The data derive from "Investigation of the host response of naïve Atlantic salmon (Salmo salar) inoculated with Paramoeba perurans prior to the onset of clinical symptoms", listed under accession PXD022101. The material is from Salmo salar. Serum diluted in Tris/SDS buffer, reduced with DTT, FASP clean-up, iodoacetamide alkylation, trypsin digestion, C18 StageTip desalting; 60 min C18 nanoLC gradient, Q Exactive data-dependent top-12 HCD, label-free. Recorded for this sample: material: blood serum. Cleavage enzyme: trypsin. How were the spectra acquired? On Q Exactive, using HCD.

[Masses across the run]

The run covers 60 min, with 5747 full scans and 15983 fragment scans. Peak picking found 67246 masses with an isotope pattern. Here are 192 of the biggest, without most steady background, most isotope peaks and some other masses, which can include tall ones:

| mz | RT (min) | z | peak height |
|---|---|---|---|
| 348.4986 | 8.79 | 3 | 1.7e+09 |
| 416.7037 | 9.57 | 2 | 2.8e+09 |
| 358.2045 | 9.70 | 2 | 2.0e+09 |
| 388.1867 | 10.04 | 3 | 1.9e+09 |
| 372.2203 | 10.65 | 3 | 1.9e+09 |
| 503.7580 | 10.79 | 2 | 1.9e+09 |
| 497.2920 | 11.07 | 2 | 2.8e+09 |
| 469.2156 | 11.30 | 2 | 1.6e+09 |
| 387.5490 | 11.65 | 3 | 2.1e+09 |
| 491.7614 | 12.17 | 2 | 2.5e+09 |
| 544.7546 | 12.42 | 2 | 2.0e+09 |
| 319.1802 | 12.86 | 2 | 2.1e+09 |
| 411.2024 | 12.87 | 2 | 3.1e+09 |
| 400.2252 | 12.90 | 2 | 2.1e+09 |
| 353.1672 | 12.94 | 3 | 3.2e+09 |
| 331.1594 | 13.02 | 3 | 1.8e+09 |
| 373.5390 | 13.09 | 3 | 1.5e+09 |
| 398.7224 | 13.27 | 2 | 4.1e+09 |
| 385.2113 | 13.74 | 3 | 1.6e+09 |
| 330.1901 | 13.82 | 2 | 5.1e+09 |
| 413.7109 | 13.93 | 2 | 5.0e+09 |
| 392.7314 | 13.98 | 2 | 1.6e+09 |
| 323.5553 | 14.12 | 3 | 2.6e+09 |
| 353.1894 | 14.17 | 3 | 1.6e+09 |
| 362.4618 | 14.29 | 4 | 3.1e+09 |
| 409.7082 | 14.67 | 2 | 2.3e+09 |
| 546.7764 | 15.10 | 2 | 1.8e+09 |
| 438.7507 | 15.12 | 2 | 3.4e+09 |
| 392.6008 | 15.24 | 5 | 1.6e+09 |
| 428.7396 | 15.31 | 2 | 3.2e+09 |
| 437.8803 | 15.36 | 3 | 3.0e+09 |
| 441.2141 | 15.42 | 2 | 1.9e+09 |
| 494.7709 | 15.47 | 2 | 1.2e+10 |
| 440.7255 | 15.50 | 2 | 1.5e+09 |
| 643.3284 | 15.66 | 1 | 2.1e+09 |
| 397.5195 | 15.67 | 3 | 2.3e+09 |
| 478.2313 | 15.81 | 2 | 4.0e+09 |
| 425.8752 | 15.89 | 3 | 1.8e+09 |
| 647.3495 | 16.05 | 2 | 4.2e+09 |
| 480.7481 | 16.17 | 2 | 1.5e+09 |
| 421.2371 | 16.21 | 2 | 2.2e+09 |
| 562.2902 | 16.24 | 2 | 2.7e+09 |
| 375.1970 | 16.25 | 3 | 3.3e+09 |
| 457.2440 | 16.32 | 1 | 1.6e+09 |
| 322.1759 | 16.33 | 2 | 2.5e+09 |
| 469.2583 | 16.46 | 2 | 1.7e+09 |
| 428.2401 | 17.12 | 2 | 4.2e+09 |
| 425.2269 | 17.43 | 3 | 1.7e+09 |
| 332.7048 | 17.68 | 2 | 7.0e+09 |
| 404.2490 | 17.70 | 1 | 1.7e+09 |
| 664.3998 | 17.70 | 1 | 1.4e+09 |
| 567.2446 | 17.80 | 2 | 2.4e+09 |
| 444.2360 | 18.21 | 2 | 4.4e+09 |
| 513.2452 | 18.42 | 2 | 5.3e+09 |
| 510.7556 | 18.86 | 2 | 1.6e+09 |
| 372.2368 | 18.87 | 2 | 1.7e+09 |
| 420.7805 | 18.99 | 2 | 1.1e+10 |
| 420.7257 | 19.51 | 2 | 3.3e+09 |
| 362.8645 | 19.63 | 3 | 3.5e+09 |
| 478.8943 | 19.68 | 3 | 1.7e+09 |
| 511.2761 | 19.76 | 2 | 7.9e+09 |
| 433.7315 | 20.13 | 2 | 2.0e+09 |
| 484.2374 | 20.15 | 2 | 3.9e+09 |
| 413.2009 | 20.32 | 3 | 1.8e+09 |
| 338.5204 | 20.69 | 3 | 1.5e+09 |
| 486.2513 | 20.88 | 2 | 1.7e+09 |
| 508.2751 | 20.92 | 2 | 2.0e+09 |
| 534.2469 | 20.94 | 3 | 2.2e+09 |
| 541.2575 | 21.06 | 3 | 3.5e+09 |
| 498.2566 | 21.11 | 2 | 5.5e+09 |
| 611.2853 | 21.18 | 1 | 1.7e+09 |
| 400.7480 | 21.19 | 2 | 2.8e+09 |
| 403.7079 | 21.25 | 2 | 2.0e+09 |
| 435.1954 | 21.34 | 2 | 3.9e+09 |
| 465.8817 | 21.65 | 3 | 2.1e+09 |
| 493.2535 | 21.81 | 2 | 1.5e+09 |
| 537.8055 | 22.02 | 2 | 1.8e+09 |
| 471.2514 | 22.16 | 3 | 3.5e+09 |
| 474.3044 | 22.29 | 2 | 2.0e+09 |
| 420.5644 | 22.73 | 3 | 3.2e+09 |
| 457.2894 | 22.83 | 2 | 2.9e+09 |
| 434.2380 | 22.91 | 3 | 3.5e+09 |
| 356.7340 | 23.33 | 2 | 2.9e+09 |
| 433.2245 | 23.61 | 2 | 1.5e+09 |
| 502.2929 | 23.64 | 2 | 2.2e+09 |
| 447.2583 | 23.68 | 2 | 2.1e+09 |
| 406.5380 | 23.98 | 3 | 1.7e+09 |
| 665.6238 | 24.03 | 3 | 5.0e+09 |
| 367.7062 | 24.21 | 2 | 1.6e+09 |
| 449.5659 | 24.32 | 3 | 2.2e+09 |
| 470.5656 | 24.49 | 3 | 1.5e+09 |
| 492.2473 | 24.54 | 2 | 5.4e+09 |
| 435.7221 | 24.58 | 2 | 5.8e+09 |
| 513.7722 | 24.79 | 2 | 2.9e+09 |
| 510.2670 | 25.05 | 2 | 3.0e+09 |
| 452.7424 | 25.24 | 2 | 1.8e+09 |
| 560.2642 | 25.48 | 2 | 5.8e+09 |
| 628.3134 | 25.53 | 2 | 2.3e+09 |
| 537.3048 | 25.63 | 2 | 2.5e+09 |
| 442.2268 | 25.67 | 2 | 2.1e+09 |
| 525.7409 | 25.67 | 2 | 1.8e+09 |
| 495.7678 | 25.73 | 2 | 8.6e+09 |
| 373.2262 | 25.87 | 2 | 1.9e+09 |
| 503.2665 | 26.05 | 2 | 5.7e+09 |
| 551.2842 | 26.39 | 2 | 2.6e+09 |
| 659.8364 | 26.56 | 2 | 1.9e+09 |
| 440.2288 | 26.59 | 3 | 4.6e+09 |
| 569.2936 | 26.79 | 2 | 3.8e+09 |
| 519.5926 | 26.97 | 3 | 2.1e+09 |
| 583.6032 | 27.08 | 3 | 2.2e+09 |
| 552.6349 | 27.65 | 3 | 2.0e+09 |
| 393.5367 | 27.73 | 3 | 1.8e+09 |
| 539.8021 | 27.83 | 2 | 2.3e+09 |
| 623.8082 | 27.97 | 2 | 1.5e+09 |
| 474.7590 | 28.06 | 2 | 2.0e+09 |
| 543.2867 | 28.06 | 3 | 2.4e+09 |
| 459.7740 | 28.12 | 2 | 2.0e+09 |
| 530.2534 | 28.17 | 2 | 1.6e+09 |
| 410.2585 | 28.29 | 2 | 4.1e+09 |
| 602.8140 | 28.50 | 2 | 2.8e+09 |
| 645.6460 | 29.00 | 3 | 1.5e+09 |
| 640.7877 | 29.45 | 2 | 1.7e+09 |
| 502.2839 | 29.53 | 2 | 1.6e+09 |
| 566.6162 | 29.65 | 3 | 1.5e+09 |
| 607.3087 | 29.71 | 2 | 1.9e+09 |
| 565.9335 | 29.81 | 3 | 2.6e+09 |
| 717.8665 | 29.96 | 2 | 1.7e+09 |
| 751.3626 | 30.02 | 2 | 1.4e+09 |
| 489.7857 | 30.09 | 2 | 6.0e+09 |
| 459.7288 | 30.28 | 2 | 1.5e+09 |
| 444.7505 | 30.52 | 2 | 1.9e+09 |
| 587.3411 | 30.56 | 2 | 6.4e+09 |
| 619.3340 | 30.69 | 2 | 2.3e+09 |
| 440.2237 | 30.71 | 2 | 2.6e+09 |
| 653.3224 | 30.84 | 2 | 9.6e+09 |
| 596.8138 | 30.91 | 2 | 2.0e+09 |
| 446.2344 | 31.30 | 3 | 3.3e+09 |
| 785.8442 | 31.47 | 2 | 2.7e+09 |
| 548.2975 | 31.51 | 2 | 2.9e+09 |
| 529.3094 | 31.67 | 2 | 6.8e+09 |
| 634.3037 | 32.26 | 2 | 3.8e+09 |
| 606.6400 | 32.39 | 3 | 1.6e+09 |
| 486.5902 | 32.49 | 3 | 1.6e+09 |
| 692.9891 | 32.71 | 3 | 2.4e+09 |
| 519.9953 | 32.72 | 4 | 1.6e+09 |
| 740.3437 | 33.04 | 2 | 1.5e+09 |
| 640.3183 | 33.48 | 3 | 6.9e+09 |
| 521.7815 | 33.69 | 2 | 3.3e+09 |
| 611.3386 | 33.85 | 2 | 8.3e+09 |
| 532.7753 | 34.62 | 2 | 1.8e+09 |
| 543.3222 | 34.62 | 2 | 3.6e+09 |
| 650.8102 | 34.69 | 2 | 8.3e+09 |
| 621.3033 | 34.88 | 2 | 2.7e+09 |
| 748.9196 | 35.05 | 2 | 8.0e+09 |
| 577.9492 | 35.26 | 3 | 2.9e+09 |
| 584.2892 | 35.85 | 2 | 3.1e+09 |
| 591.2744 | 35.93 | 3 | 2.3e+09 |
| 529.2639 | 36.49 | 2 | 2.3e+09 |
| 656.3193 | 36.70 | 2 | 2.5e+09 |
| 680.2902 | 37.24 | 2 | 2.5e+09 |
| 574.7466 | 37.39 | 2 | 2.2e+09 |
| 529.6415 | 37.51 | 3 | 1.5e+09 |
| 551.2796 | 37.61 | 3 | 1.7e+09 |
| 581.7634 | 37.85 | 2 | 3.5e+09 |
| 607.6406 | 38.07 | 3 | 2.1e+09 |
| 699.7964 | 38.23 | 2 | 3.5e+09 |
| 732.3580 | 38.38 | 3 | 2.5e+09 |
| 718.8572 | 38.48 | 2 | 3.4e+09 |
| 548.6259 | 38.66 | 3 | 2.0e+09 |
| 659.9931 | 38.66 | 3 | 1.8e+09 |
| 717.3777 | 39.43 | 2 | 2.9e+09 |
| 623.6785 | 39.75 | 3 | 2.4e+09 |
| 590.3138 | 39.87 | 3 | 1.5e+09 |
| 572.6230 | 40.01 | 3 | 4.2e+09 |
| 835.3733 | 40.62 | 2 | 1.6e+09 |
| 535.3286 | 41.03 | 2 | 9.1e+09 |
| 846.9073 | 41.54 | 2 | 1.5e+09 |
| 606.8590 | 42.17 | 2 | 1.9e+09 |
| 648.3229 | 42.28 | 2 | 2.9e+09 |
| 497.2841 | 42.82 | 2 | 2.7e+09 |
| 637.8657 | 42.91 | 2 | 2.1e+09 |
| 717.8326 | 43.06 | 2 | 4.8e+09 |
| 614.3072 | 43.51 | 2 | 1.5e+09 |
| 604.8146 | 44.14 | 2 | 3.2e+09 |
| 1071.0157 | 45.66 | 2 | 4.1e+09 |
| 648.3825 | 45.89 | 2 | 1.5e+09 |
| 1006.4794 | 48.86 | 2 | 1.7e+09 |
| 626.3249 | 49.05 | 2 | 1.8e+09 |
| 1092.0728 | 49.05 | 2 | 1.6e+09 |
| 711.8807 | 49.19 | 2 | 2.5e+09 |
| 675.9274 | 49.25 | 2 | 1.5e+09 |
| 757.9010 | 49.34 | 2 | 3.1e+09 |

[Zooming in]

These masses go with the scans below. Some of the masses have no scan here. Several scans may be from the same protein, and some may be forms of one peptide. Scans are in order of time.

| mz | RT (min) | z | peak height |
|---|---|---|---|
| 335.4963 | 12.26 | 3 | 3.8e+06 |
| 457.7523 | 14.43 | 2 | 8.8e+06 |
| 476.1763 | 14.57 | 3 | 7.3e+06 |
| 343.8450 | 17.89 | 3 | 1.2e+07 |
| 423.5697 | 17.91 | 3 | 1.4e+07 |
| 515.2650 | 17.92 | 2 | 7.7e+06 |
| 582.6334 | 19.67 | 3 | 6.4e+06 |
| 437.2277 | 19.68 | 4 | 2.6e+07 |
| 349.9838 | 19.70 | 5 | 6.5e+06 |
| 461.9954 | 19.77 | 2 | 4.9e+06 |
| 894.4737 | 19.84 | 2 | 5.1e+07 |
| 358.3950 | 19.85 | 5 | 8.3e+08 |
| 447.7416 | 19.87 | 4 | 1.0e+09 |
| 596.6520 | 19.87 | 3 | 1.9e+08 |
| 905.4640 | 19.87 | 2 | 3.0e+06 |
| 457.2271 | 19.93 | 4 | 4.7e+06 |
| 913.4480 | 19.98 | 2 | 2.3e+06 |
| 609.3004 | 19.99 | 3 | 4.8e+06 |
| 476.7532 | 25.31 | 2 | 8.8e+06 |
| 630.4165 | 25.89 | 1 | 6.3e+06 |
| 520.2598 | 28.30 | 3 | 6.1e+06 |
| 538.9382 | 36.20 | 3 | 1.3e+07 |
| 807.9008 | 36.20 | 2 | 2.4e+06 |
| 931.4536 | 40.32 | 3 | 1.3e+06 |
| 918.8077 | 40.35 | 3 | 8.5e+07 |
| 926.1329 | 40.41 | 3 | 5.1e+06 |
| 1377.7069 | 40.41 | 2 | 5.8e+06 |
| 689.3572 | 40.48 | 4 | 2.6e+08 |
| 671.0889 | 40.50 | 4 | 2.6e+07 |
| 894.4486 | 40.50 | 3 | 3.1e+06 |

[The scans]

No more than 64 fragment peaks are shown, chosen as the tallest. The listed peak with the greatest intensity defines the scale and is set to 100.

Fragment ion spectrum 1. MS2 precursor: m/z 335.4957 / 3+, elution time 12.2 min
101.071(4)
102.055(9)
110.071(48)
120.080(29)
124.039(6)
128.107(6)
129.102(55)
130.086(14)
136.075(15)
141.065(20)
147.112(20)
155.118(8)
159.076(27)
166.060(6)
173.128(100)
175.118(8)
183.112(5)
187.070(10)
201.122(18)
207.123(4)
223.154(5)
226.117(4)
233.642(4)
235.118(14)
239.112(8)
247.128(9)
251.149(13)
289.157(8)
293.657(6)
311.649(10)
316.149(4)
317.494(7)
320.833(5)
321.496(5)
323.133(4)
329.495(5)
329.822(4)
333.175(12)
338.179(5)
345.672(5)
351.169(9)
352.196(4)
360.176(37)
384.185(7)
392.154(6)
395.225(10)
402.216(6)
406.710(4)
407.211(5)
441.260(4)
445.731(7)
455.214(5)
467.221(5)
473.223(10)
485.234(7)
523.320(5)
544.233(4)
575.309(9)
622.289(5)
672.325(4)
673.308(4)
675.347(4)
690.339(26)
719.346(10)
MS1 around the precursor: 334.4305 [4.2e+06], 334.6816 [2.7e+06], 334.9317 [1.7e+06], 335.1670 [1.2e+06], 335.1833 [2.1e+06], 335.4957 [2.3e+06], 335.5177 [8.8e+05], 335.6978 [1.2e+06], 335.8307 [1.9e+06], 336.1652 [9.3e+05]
Peaks accounted for: y2 at 247.128, y3 at 384.185, y4 at 485.234, y5 at 622.289, y5^2+ at 311.649, y6 at 719.346, y6^2+ at 360.176, y4-H2O at 467.221, y6-H2O^2+ at 351.169, a2 at 129.102, precursor-H2O^3+ at 329.495, precursor-NH3^3+ at 329.822, internal THL at 352.196, internal PHTH at 473.223, imm(E) at 102.055, imm(H) at 110.071
First choice: VGEPHTHLD (0.98)

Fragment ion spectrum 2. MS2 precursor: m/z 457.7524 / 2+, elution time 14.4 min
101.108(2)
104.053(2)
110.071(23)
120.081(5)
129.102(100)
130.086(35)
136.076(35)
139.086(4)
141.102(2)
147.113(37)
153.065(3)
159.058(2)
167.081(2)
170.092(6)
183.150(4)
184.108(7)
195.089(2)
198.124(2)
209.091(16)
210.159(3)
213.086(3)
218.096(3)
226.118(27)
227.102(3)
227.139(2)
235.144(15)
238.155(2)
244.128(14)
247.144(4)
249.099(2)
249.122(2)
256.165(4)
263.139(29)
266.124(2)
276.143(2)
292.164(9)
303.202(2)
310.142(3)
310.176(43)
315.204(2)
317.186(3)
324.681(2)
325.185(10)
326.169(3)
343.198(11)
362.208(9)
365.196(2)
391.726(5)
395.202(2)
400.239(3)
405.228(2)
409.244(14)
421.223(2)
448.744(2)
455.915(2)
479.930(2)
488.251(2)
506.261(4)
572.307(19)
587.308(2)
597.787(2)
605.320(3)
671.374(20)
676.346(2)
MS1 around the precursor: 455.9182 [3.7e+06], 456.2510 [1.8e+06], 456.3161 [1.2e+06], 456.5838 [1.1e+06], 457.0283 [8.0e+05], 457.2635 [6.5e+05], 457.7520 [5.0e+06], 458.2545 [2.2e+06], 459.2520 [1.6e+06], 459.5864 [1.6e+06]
Peaks accounted for: y1 at 147.113, y2 at 310.176, y3 at 409.244, y4 at 572.307, y5 at 671.374, y6^2+ at 400.239, b2 at 244.128, b3 at 343.198, b4 at 506.261, y1-H2O at 129.102, y1-NH3 at 130.086, y2-H2O at 292.164, y6-NH3^2+ at 391.726, b2-H2O at 226.118, b2-NH3 at 227.102, b3-H2O at 325.185, b3-NH3 at 326.169, b4-H2O at 488.251, a3 at 315.204, precursor-H2O^2+ at 448.744, internal VY-CO at 235.144, internal VY at 263.139, internal VYV at 362.208, imm(K) at 101.108, imm(Y) at 136.076
First choice: DKVYVYK (0.99)

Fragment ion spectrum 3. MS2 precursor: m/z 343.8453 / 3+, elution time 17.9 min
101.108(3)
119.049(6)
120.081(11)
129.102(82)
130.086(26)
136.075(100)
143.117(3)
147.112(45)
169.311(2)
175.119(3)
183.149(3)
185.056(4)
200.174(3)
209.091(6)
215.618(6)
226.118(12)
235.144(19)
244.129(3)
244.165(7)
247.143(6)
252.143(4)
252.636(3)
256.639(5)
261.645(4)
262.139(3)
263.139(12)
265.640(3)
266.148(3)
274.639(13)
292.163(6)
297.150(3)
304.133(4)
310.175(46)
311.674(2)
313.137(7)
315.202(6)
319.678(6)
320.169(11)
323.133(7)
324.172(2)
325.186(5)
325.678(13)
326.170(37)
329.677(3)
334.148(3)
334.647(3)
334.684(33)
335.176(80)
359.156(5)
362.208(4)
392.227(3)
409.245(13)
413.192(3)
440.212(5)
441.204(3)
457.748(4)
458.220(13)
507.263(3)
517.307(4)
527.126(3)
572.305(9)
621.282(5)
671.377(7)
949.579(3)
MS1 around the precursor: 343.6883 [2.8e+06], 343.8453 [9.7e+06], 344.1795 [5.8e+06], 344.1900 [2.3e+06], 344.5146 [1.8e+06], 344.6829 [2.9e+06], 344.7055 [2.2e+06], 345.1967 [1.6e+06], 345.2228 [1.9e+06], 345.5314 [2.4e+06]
Against scan 2, this peptide measures about 115.02 Da heavier. Shared peaks include scan 2's y1, y2, y3, y4 and y5. Moved by the same mass, divided by the ion's charge: scan 2's b2 to 359.156 (b3 here), b3 to 458.220 (b4 here), b4 to 621.282 (b5 here), y6^2+ to 457.748 (y7^2+ here).
Peaks accounted for: y1 at 147.112, y2 at 310.175, y3 at 409.245, y4 at 572.305, y5 at 671.377, y7^2+ at 457.748, b3 at 359.156, b4 at 458.220, b5 at 621.282, y1-H2O at 129.102, y1-NH3 at 130.086, y2-H2O at 292.163, b4-H2O at 440.212, b4-NH3 at 441.204, internal VYV at 362.208, imm(K) at 101.108, imm(Y) at 136.075
First choice: DDKVYVYK (0.99)

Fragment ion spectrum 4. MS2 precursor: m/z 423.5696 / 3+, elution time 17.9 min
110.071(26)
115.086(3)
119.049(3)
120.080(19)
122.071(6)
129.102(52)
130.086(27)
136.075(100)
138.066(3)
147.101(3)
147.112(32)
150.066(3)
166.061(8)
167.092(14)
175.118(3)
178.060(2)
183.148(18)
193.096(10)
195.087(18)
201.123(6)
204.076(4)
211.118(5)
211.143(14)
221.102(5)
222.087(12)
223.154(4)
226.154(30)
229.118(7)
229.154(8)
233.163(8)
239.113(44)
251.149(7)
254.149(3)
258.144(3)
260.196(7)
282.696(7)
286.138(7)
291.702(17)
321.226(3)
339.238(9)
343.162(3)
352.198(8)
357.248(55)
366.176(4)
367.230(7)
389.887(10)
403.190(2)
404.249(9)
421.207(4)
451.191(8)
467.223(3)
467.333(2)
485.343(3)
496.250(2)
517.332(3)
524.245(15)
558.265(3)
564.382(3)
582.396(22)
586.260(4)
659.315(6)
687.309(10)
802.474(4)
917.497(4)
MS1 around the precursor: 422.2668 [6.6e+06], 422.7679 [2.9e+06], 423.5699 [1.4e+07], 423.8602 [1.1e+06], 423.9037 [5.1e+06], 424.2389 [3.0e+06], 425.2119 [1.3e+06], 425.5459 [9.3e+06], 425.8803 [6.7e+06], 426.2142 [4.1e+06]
Peaks accounted for: y1 at 147.112, y2 at 260.196, y3 at 357.248, y4 at 485.343, y5 at 582.396, y5^2+ at 291.702, y7 at 802.474, y8 at 917.497, y10^3+ at 389.887, b2 at 239.113, b3 at 352.198, b4 at 467.223, b5 at 524.245, b6 at 687.309, y1-H2O at 129.102, y1-NH3 at 130.086, y3-H2O at 339.238, y4-H2O at 467.333, b2-H2O at 221.102, b9-H2O^2+ at 496.250, a2 at 211.118, a6 at 659.315, internal PL-CO at 183.148, internal LD-CO at 201.123, internal PL at 211.143, internal HL-CO at 223.154, internal PK at 226.154, internal LD at 229.118, internal HL at 251.149, internal LDG at 286.138, internal HLD at 366.176, imm(H) at 110.071, imm(Y) at 136.075
First choice: THLDGYPKPLK (0.99)

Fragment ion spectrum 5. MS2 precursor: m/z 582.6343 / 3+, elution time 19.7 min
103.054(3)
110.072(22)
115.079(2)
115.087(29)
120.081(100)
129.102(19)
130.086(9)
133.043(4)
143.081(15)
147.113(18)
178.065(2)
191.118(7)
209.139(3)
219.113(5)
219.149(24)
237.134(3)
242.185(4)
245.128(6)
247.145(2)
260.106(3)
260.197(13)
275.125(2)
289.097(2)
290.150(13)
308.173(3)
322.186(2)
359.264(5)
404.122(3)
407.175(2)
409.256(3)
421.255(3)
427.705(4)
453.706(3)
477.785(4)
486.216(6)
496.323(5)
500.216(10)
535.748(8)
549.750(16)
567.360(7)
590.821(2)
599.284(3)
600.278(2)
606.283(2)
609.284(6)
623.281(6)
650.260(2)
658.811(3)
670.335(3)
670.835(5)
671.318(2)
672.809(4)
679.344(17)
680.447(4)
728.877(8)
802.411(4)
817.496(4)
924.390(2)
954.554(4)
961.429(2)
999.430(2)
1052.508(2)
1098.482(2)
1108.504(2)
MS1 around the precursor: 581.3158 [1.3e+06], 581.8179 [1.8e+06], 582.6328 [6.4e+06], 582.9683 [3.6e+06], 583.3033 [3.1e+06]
Peaks accounted for: y1 at 147.113, y2 at 260.197, y3 at 359.264, y4 at 496.323, y5 at 567.360, y6 at 680.447, y7 at 817.496, y7^2+ at 409.256, y8 at 954.554, y8^2+ at 477.785, y11^2+ at 679.344, y12^2+ at 728.877, y13^2+ at 802.411, b2 at 143.081, b3 at 290.150, y1-H2O at 129.102, y1-NH3 at 130.086, y2-H2O at 242.185, y11-H2O^2+ at 670.335, y11-NH3^2+ at 670.835, a2 at 115.087, internal AF-CO at 191.118, internal HV-CO at 209.139, internal AF at 219.113, internal FV-CO at 219.149, internal HV at 237.134, internal FV at 247.145, internal VC[Carbamidomethyl] at 260.106, internal HH at 275.125, internal C[Carbamidomethyl]Q at 289.097, internal AHV at 308.173, internal HIA at 322.186, internal C[Carbamidomethyl]QD at 404.122, internal FVC[Carbamidomethyl] at 407.175, internal IAHV at 421.255, imm(H) at 110.072, imm(F) at 120.081, imm(C(cam)) at 133.043
First choice: AAFVC[Carbamidomethyl]QDHHIAHVIK (0.99)

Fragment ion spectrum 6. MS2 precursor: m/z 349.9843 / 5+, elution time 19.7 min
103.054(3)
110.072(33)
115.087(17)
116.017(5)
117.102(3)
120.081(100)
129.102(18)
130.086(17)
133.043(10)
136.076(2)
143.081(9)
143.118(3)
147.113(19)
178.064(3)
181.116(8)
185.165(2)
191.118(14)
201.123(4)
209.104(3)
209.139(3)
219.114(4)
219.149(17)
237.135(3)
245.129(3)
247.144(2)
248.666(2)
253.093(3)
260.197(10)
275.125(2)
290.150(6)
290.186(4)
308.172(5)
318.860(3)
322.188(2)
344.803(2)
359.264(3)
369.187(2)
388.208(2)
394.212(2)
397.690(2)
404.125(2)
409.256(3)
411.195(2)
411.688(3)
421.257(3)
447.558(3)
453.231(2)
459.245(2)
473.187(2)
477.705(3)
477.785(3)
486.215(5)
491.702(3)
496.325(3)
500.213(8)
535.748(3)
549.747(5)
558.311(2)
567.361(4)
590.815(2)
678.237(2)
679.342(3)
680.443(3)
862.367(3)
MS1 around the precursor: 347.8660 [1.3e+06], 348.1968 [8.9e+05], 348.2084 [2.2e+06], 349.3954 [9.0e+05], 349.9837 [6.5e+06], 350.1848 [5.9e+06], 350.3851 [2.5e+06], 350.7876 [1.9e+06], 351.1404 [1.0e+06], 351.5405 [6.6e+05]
The same neutral mass as scan 5, in a different charge state and at about the same time. Shared peaks include that scan's y2, y3, y4, y5, y6, y7^2+, y8^2+ and y11^2+.
Peaks accounted for: y1 at 147.113, y2 at 260.197, y3 at 359.264, y4 at 496.325, y4^2+ at 248.666, y5 at 567.361, y6 at 680.443, y7^2+ at 409.256, y8^2+ at 477.785, y8^3+ at 318.860, y11^2+ at 679.342, y11^3+ at 453.231, b2 at 143.081, b3 at 290.150, y1-H2O at 129.102, y1-NH3 at 130.086, y10-NH3^2+ at 590.815, a2 at 115.087, internal AF-CO at 191.118, internal AH at 209.104, internal HV-CO at 209.139, internal AF at 219.114, internal FV-CO at 219.149, internal HV at 237.135, internal FV at 247.144, internal DH at 253.093, internal HH at 275.125, internal AHV at 308.172, internal HIA at 322.188, internal HHI at 388.208, internal C[Carbamidomethyl]QD at 404.125, internal IAHV at 421.257, internal HHIA at 459.245, imm(H) at 110.072, imm(F) at 120.081, imm(C(cam)) at 133.043
First choice: AAFVC[Carbamidomethyl]QDHHIAHVIK (0.99)

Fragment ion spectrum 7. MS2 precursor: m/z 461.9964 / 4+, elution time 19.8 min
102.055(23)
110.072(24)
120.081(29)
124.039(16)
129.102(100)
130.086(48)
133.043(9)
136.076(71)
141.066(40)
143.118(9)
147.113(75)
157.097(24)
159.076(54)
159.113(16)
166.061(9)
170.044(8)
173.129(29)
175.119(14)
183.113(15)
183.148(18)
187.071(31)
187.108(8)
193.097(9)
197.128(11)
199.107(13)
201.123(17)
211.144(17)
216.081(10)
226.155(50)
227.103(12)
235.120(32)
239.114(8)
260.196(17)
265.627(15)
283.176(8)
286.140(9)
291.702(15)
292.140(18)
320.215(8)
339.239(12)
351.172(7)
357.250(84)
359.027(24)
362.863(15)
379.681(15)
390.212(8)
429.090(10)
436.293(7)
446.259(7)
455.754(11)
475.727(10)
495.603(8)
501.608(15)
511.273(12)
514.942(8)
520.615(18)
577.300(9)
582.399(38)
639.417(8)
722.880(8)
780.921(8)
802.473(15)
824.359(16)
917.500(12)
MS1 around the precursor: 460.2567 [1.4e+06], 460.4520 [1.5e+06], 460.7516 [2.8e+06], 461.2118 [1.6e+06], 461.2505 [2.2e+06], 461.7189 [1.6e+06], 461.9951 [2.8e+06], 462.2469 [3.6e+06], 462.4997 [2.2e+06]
Peaks accounted for: y1 at 147.113, y2 at 260.196, y3 at 357.250, y5 at 582.399, y5^2+ at 291.702, y8 at 917.500, y13^3+ at 520.615, b2 at 157.097, b3 at 286.140, y1-NH3 at 130.086, y3-H2O at 339.239, a2 at 129.102, internal GE-CO at 159.076, internal PL-CO at 183.148, internal GE at 187.071, internal EP-CO at 199.107, internal PL at 211.144, internal PK at 226.155, internal EP at 227.103, internal PH at 235.120, internal HT at 239.114, internal PKPL at 436.293, imm(E) at 102.055, imm(H) at 110.072, imm(Y) at 136.076
First choice: VGEPHTH[Carbamidomethyl]LDGYPKPLK (0.30) or VGEPH[Carbamidomethyl]THLDGYPKPLK (0.30)

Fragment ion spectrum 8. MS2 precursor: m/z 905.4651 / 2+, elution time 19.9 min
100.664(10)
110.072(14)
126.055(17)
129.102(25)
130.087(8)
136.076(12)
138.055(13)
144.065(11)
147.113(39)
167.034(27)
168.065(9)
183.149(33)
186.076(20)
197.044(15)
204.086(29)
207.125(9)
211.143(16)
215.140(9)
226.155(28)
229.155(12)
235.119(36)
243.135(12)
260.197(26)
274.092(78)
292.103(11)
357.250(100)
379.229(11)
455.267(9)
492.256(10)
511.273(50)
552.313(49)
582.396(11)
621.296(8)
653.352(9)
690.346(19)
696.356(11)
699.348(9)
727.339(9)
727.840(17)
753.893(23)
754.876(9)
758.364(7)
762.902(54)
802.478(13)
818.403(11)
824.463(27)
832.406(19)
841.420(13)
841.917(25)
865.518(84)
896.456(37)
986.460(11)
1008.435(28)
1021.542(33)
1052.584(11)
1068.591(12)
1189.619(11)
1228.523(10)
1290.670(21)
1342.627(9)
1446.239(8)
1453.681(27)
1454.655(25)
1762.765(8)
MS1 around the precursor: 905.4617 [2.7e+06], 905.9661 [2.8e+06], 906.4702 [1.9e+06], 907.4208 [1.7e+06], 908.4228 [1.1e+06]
Relative to scan 4, this peptide measures about 541.23 Da heavier. Recurring here: that scan's y1, y2, y3, y5 and y7. Moved by the same mass: that scan's b4 to 1008.435 (b9 here), b6 to 1228.523 (b11 here).
Peaks accounted for: y1 at 147.113, y2 at 260.197, y3 at 357.250, y5 at 582.396, y7 at 802.478, y9 at 1052.584, y10 at 1189.619, y11 at 1290.670, y13^2+ at 762.902, b6 at 621.296, b7 at 758.364, b9 at 1008.435, b11 at 1228.523, b13 at 1453.681, b13^2+ at 727.339, b15^2+ at 832.406, y1-NH3 at 130.087, y13-H2O^2+ at 753.893, y14-H2O^2+ at 818.403, a2 at 129.102, precursor-H2O^2+ at 896.456, imm(H) at 110.072, imm(Y) at 136.076
First choice: VGEPHTHLDGYPKPLK, carrying a sodium ion in place of a proton (+21.982 Da) at an undetermined site (0.90)

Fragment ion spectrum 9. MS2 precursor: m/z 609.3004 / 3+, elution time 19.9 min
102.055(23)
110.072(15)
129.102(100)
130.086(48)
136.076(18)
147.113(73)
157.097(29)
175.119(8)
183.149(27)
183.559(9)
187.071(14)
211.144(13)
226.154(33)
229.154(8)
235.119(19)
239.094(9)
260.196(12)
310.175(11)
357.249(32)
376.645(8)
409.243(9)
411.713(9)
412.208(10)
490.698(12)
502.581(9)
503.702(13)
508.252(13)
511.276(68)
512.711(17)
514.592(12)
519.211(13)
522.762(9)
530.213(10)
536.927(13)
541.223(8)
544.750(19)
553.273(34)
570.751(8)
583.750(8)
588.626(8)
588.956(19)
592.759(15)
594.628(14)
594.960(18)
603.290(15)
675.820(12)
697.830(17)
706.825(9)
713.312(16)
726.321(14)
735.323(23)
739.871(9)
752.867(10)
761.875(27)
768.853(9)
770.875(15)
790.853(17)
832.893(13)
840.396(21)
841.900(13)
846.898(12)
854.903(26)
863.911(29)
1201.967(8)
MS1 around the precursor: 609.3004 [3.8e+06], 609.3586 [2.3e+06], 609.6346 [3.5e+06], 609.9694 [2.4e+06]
Relative to scan 8, this peptide measures about 15.96 Da heavier. Recurring here: scan 8's y1, y2 and y3. Shifted by that mass, divided by the ion's charge: that scan's b13^2+ to 735.323, b15^2+ to 840.396, y13^2+ to 770.875.
Peaks accounted for: y1 at 147.113, y2 at 260.196, y3 at 357.249, y13^2+ at 770.875, y15^2+ at 863.911, b2 at 157.097, b9^2+ at 512.711, b10^2+ at 541.223, b13^2+ at 735.323, b15^2+ at 840.396, y1-NH3 at 130.086, y13-H2O^2+ at 761.875, y15-H2O^2+ at 854.903, b9-H2O^2+ at 503.702, b13-H2O^2+ at 726.321, a2 at 129.102, precursor-H2O^3+ at 603.290, internal PL-CO at 183.149, internal GE at 187.071, internal PL at 211.144, internal PK at 226.154, internal PH at 235.119, imm(E) at 102.055, imm(H) at 110.072, imm(Y) at 136.076
First choice: VGEPHTHLDGYPKPLK and a calcium ion in place of two protons (+37.947 Da), position not fixed by the fragments (0.90)

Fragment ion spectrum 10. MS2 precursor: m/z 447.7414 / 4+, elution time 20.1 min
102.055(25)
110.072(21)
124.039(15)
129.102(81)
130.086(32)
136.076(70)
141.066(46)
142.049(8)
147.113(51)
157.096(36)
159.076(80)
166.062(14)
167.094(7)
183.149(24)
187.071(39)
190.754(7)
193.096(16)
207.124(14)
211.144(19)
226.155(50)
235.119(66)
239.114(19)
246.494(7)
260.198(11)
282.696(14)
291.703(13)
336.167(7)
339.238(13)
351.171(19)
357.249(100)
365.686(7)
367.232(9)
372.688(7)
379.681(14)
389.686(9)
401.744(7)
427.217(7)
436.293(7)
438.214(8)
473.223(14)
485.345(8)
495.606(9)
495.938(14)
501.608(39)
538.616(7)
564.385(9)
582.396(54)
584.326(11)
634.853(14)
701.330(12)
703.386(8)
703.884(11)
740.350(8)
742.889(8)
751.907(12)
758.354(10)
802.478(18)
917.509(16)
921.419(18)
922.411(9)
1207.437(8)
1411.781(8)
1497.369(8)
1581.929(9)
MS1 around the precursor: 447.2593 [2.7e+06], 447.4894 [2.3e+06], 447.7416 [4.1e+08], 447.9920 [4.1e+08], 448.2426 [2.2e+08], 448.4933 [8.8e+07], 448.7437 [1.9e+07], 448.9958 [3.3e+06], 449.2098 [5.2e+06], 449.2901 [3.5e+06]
Compared with scan 8, this peptide measures about 21.98 Da lighter. Recurring here: scan 8's b7, y1, y2, y3, y5 and y7. Shifted by that mass, divided by the ion's charge: scan 8's y13^2+ to 751.907.
Peaks accounted for: y1 at 147.113, y2 at 260.198, y3 at 357.249, y4 at 485.345, y5 at 582.396, y5^2+ at 291.703, y7 at 802.478, y7^2+ at 401.744, y8 at 917.509, y10^2+ at 584.326, y11^2+ at 634.853, y12^2+ at 703.386, y13^2+ at 751.907, y13^3+ at 501.608, b2 at 157.096, b7 at 758.354, b7^2+ at 379.681, y1-NH3 at 130.086, y3-H2O at 339.238, b7-H2O at 740.350, b8-H2O^2+ at 427.217, a2 at 129.102, internal GE-CO at 159.076, internal PL-CO at 183.149, internal GE at 187.071, internal PH-CO at 207.124, internal PL at 211.144, internal PK at 226.155, internal PH at 235.119, internal HT at 239.114, internal PHT at 336.167, internal PKPL at 436.293, internal PHTH at 473.223, imm(E) at 102.055, imm(H) at 110.072, imm(Y) at 136.076, y12^2+ isotope at 703.884
First choice: VGEPHTHLDGYPKPLK (0.99)

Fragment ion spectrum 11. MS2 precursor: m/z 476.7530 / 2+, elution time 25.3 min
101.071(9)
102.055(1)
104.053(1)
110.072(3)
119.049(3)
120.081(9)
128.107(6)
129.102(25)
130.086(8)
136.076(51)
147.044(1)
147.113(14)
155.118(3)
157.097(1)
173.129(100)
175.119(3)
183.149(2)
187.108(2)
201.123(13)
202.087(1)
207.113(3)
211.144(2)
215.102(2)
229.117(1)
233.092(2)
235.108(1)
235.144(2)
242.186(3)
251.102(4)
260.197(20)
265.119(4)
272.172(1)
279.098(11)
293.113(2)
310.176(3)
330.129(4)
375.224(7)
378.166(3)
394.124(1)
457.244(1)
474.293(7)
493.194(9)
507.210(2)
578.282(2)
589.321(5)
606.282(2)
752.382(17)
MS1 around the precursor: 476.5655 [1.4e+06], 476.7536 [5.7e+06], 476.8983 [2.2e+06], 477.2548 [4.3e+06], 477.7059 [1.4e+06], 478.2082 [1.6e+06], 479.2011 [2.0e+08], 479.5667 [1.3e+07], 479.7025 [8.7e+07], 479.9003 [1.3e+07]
Peaks accounted for: y1 at 147.113, y2 at 260.197, y3 at 375.224, y4 at 474.293, y5 at 589.321, y6 at 752.382, b2 at 201.123, b5 at 578.282, y1-H2O at 129.102, y1-NH3 at 130.086, y2-H2O at 242.186, a2 at 173.129, internal DV-CO at 187.108, internal DV at 215.102, internal DL at 229.117, internal YD-CO at 251.102, internal YD at 279.098, internal DVD at 330.129, internal VYD at 378.166, internal YDVD at 493.194, imm(Y) at 136.076
First choice: TVYDVDLK (0.99)

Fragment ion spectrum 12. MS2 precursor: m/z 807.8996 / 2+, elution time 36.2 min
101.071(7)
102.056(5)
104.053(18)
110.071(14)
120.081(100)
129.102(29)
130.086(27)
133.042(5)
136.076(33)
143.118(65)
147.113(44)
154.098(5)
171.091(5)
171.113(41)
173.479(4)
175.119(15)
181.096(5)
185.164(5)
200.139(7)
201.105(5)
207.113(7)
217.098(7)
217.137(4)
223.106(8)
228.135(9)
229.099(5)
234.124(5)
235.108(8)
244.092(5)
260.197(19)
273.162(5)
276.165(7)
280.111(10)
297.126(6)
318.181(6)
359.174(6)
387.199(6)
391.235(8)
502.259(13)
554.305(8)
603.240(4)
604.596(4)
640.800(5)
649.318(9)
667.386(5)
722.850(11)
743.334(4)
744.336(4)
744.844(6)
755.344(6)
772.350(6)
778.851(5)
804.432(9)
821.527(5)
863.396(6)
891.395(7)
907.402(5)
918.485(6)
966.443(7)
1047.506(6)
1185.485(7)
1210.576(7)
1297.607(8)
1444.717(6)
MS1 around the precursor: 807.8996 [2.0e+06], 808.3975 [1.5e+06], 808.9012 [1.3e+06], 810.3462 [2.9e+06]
Peaks accounted for: y1 at 147.113, y2 at 260.197, y3 at 391.235, y4 at 554.305, y5 at 667.386, y6 at 804.432, y7 at 918.485, y9 at 1210.576, y10 at 1297.607, y10^2+ at 649.318, y11 at 1444.717, y11^2+ at 722.850, b2 at 171.113, b3 at 318.181, y1-H2O at 129.102, y1-NH3 at 130.086, y10-NH3^2+ at 640.800, b4-H2O at 387.199, a2 at 143.118, internal FS-CO at 207.113, internal FS-H2O at 217.098, internal FS at 235.108, internal EN at 244.092, imm(E) at 102.056, imm(M) at 104.053, imm(H) at 110.071, imm(F) at 120.081, imm(Y) at 136.076
First choice: AVFSYENHLYMIK (0.99)

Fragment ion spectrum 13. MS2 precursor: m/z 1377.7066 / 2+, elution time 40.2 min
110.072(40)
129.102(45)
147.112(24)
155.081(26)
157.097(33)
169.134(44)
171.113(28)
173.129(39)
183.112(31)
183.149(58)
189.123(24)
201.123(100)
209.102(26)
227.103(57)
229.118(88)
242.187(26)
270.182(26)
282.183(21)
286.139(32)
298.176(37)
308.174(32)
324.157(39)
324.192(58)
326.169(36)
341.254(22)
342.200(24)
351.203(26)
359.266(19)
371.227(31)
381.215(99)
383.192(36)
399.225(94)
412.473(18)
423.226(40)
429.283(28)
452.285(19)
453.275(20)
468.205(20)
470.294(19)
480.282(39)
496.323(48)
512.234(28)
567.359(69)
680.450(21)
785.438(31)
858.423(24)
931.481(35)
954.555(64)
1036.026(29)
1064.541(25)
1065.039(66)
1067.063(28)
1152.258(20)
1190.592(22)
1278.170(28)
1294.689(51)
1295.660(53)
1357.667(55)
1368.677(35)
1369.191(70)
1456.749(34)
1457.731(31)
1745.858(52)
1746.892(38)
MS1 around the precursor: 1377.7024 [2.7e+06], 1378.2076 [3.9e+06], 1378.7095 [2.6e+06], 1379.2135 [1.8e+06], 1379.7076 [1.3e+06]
Against scan 6, this peptide measures about 1008.51 Da heavier. The peaks in common include that scan's y1, y3, y4, y5 and y6.
Peaks accounted for: y1 at 147.112, y3 at 359.266, y4 at 496.323, y5 at 567.359, y6 at 680.450, y8 at 954.555, y11 at 1357.667, y12 at 1456.749, y15 at 1745.858, y18^2+ at 1036.026, y19^2+ at 1064.541, b2 at 229.118, b3 at 342.200, b4 at 399.225, y1-H2O at 129.102, y2-H2O at 242.187, y3-H2O at 341.254, b3-H2O at 324.192, b4-H2O at 381.215, b5-H2O at 480.282, b24-H2O^2+ at 1295.660, a2 at 201.123, a4 at 371.227, precursor-H2O^2+ at 1368.677, precursor-NH3^2+ at 1369.191, internal GP at 155.081, internal GV at 157.097, internal LG at 171.113, internal AH at 209.102, internal VLG at 270.182, internal GVE at 286.139, internal PID at 326.169, internal VEGP at 383.192, imm(H) at 110.072
First choice: EVLGVEGPIDAAFVC[Carbamidomethyl]QDHHIAHVIK (0.99)

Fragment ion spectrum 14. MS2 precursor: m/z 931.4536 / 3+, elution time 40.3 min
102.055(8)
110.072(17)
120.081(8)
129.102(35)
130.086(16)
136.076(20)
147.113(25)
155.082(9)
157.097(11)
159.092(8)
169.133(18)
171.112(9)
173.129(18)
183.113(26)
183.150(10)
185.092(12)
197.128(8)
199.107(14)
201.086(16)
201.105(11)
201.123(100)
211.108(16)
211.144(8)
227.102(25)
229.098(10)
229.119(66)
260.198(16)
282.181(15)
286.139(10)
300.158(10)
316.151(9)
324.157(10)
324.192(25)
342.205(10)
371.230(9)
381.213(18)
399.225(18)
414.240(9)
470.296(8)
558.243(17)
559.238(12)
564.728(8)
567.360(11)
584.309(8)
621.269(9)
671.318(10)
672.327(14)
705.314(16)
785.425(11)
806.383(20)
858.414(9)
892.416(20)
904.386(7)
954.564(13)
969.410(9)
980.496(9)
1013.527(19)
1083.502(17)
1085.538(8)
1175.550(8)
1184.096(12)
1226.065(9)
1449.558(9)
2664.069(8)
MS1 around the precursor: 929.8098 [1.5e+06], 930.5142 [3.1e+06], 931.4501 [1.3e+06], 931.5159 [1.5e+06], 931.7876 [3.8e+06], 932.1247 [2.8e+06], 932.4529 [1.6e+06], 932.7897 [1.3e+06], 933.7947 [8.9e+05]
Peaks accounted for: y1 at 147.113, y2 at 260.198, y5 at 567.360, y8 at 954.564, y15^2+ at 892.416, y19^2+ at 1083.502, y22^2+ at 1226.065, b2 at 229.119, b3 at 342.205, b4 at 399.225, y1-H2O at 129.102, y1-NH3 at 130.086, b2-H2O at 211.108, b3-H2O at 324.192, b4-H2O at 381.213, a1 at 102.055, a2 at 201.123, a4 at 371.230, internal GP at 155.082, internal GV at 157.097, internal LG at 171.112, internal PI-CO at 183.150, internal PI at 211.144, internal GVE at 286.139, internal IDA at 300.158, imm(H) at 110.072, imm(F) at 120.081
First choice: EVLGVEGPIDAAFVC[Carbamidomethyl]QDHHIAHVIK and a calcium ion in place of two protons (+37.947 Da), position not fixed by the fragments (0.40)

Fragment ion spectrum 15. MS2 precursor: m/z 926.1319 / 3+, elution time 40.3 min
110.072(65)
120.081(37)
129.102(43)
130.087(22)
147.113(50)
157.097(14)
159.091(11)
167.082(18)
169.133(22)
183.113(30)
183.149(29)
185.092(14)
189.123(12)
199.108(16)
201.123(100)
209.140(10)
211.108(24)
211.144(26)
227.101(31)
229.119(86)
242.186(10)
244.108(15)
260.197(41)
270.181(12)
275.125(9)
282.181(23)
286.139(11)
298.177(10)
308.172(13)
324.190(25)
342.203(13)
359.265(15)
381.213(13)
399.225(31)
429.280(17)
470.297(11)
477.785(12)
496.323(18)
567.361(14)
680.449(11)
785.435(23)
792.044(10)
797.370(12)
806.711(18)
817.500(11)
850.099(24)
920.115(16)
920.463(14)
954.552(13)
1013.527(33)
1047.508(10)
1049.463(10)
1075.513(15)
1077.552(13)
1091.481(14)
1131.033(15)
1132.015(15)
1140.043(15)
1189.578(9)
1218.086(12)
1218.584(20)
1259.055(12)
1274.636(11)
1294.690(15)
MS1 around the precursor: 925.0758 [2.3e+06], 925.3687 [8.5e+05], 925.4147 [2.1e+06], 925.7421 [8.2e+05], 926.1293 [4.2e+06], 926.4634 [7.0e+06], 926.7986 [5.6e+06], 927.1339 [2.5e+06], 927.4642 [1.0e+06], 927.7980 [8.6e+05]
Compared with scan 13, the neutral mass is about 21.98 Da heavier. Shared peaks include scan 13's b3, b4, y1, y3, y4, y5, y6 and y8. Shifted by that mass, divided by the ion's charge: scan 13's y19^2+ to 1075.513.
Peaks accounted for: y1 at 147.113, y2 at 260.197, y3 at 359.265, y4 at 496.323, y5 at 567.361, y6 at 680.449, y7 at 817.500, y8 at 954.552, y8^2+ at 477.785, y19^2+ at 1075.513, y20^2+ at 1140.043, y21^2+ at 1189.578, y22^2+ at 1218.086, y23^2+ at 1274.636, y23^3+ at 850.099, b2 at 229.119, b3 at 342.203, b4 at 399.225, y1-H2O at 129.102, y1-NH3 at 130.087, y2-H2O at 242.186, y20-H2O^2+ at 1131.033, b2-H2O at 211.108, b3-H2O at 324.190, b4-H2O at 381.213, b21-H2O^2+ at 1132.015, a2 at 201.123, precursor-H2O^3+ at 920.115, precursor-NH3^3+ at 920.463, internal GV at 157.097, internal PI-CO at 183.149, internal PI at 211.144, internal VLG at 270.181, internal HH at 275.125, internal GVE at 286.139, internal AHV at 308.172, imm(H) at 110.072, imm(F) at 120.081, y22^2+ isotope at 1218.584
First choice: EVLGVEGPIDAAFVC[Carbamidomethyl]QDHHIAHVIK and a sodium ion in place of a proton (+21.982 Da), position not fixed by the fragments (0.90)

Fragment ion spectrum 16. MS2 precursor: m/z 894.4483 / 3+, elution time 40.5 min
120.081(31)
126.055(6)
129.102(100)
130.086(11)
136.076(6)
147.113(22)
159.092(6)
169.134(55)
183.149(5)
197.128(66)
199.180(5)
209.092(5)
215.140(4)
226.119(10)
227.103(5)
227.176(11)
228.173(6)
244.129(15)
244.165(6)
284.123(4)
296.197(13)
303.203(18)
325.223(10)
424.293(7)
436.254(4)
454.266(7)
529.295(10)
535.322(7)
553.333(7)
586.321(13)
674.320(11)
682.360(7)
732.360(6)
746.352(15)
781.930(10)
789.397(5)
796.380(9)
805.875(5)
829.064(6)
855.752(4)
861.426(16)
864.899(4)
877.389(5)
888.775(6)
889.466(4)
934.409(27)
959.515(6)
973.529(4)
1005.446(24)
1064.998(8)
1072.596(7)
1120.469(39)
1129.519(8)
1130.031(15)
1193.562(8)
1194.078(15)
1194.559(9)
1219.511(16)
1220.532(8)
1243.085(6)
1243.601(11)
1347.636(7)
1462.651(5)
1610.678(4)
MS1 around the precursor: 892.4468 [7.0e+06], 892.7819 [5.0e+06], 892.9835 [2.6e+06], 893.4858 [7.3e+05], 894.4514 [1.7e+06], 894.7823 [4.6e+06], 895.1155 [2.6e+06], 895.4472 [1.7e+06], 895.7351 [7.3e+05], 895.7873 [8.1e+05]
Peaks accounted for: y1 at 147.113, y3 at 303.203, y5 at 529.295, y6 at 586.321, y7 at 746.352, y8 at 877.389, y9 at 934.409, y10 at 1005.446, y11 at 1120.469, y13 at 1347.636, y13^2+ at 674.320, y14 at 1462.651, y20^2+ at 1064.998, y21^2+ at 1129.519, y22^2+ at 1193.562, y23^2+ at 1243.085, y24^3+ at 861.426, b2 at 197.128, b3 at 296.197, b4 at 424.293, b5 at 553.333, b9 at 959.515, b10 at 1072.596, y1-H2O at 129.102, y1-NH3 at 130.086, y15-H2O^2+ at 796.380, b5-H2O at 535.322, a2 at 169.134, precursor-NH3^3+ at 888.775, internal PE-H2O at 209.092, internal TL at 215.140, internal PE at 227.103, internal DK at 244.129, internal GPE at 284.123, internal PVK at 325.223, internal PVKE at 454.266, imm(F) at 120.081
First choice: VPVKEGTFTLFDKVDAGMC[Carbamidomethyl]GPEGVK (0.99)

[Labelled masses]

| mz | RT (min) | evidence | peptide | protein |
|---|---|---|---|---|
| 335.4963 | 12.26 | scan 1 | VGEPHTHLD | hpxa |
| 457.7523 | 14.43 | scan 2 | DKVYVYK | hpxa |
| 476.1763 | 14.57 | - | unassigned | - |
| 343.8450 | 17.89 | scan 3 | DDKVYVYK | hpxa |
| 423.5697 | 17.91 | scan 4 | THLDGYPKPLK | hpxa |
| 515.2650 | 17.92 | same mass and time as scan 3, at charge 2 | DDKVYVYK | hpxa |
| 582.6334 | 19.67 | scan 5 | AAFVC[Carbamidomethyl]QDHHIAHVIK | hpxa |
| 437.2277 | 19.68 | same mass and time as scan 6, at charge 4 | AAFVC[Carbamidomethyl]QDHHIAHVIK | hpxa |
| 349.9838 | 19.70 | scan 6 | AAFVC[Carbamidomethyl]QDHHIAHVIK | hpxa |
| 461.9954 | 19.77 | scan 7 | VGEPHTH[Carbamidomethyl]LDGYPKPLK (only a guess) | hpxa, if the peptide is right |
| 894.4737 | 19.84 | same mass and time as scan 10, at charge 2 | VGEPHTHLDGYPKPLK | hpxa |
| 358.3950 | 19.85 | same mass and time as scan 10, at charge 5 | VGEPHTHLDGYPKPLK | hpxa |
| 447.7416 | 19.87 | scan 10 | VGEPHTHLDGYPKPLK | hpxa |
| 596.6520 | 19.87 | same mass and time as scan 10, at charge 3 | VGEPHTHLDGYPKPLK | hpxa |
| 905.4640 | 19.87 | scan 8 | VGEPHTHLDGYPKPLK and a sodium ion in place of a proton (+21.982 Da), position not fixed by the fragments | hpxa |
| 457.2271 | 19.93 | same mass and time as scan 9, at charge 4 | VGEPHTHLDGYPKPLK, carrying a calcium ion in place of two protons (+37.947 Da) at an undetermined site | hpxa |
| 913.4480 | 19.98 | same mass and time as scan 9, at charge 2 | VGEPHTHLDGYPKPLK and a calcium ion in place of two protons (+37.947 Da), position not fixed by the fragments | hpxa |
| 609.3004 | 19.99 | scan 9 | VGEPHTHLDGYPKPLK with a calcium ion in place of two protons (+37.947 Da); the site is not settled | hpxa |
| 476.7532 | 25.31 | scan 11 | TVYDVDLK | hpxa |
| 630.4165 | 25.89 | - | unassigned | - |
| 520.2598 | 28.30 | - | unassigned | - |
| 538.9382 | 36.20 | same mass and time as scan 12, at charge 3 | AVFSYENHLYMIK | hpxa |
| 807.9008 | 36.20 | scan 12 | AVFSYENHLYMIK | hpxa |
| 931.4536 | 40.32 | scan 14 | EVLGVEGPIDAAFVC[Carbamidomethyl]QDHHIAHVIK + a calcium ion in place of two protons (+37.947 Da) (site open) (only a guess) | hpxa, if the peptide is right |
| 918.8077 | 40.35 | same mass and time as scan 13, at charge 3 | EVLGVEGPIDAAFVC[Carbamidomethyl]QDHHIAHVIK | hpxa |
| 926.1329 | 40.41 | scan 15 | EVLGVEGPIDAAFVC[Carbamidomethyl]QDHHIAHVIK with a sodium ion in place of a proton (+21.982 Da); the site is not settled | hpxa |
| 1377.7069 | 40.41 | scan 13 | EVLGVEGPIDAAFVC[Carbamidomethyl]QDHHIAHVIK | hpxa |
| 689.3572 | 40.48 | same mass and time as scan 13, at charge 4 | EVLGVEGPIDAAFVC[Carbamidomethyl]QDHHIAHVIK | hpxa |
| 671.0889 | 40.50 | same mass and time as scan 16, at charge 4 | VPVKEGTFTLFDKVDAGMC[Carbamidomethyl]GPEGVK | hpxa |
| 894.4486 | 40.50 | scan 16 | VPVKEGTFTLFDKVDAGMC[Carbamidomethyl]GPEGVK | hpxa |

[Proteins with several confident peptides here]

- Scans 1, 2, 3, 4, 5, 6, 8, 9, 10, 11, 12, 13, 15 and 16: 10 peptides of Hemopexin (hpxa, A0A1S3PQV6). These scans cover residues 311-372, 375-382 and 387-411 of its 448 residues. Scans 7 and 14 may belong here too.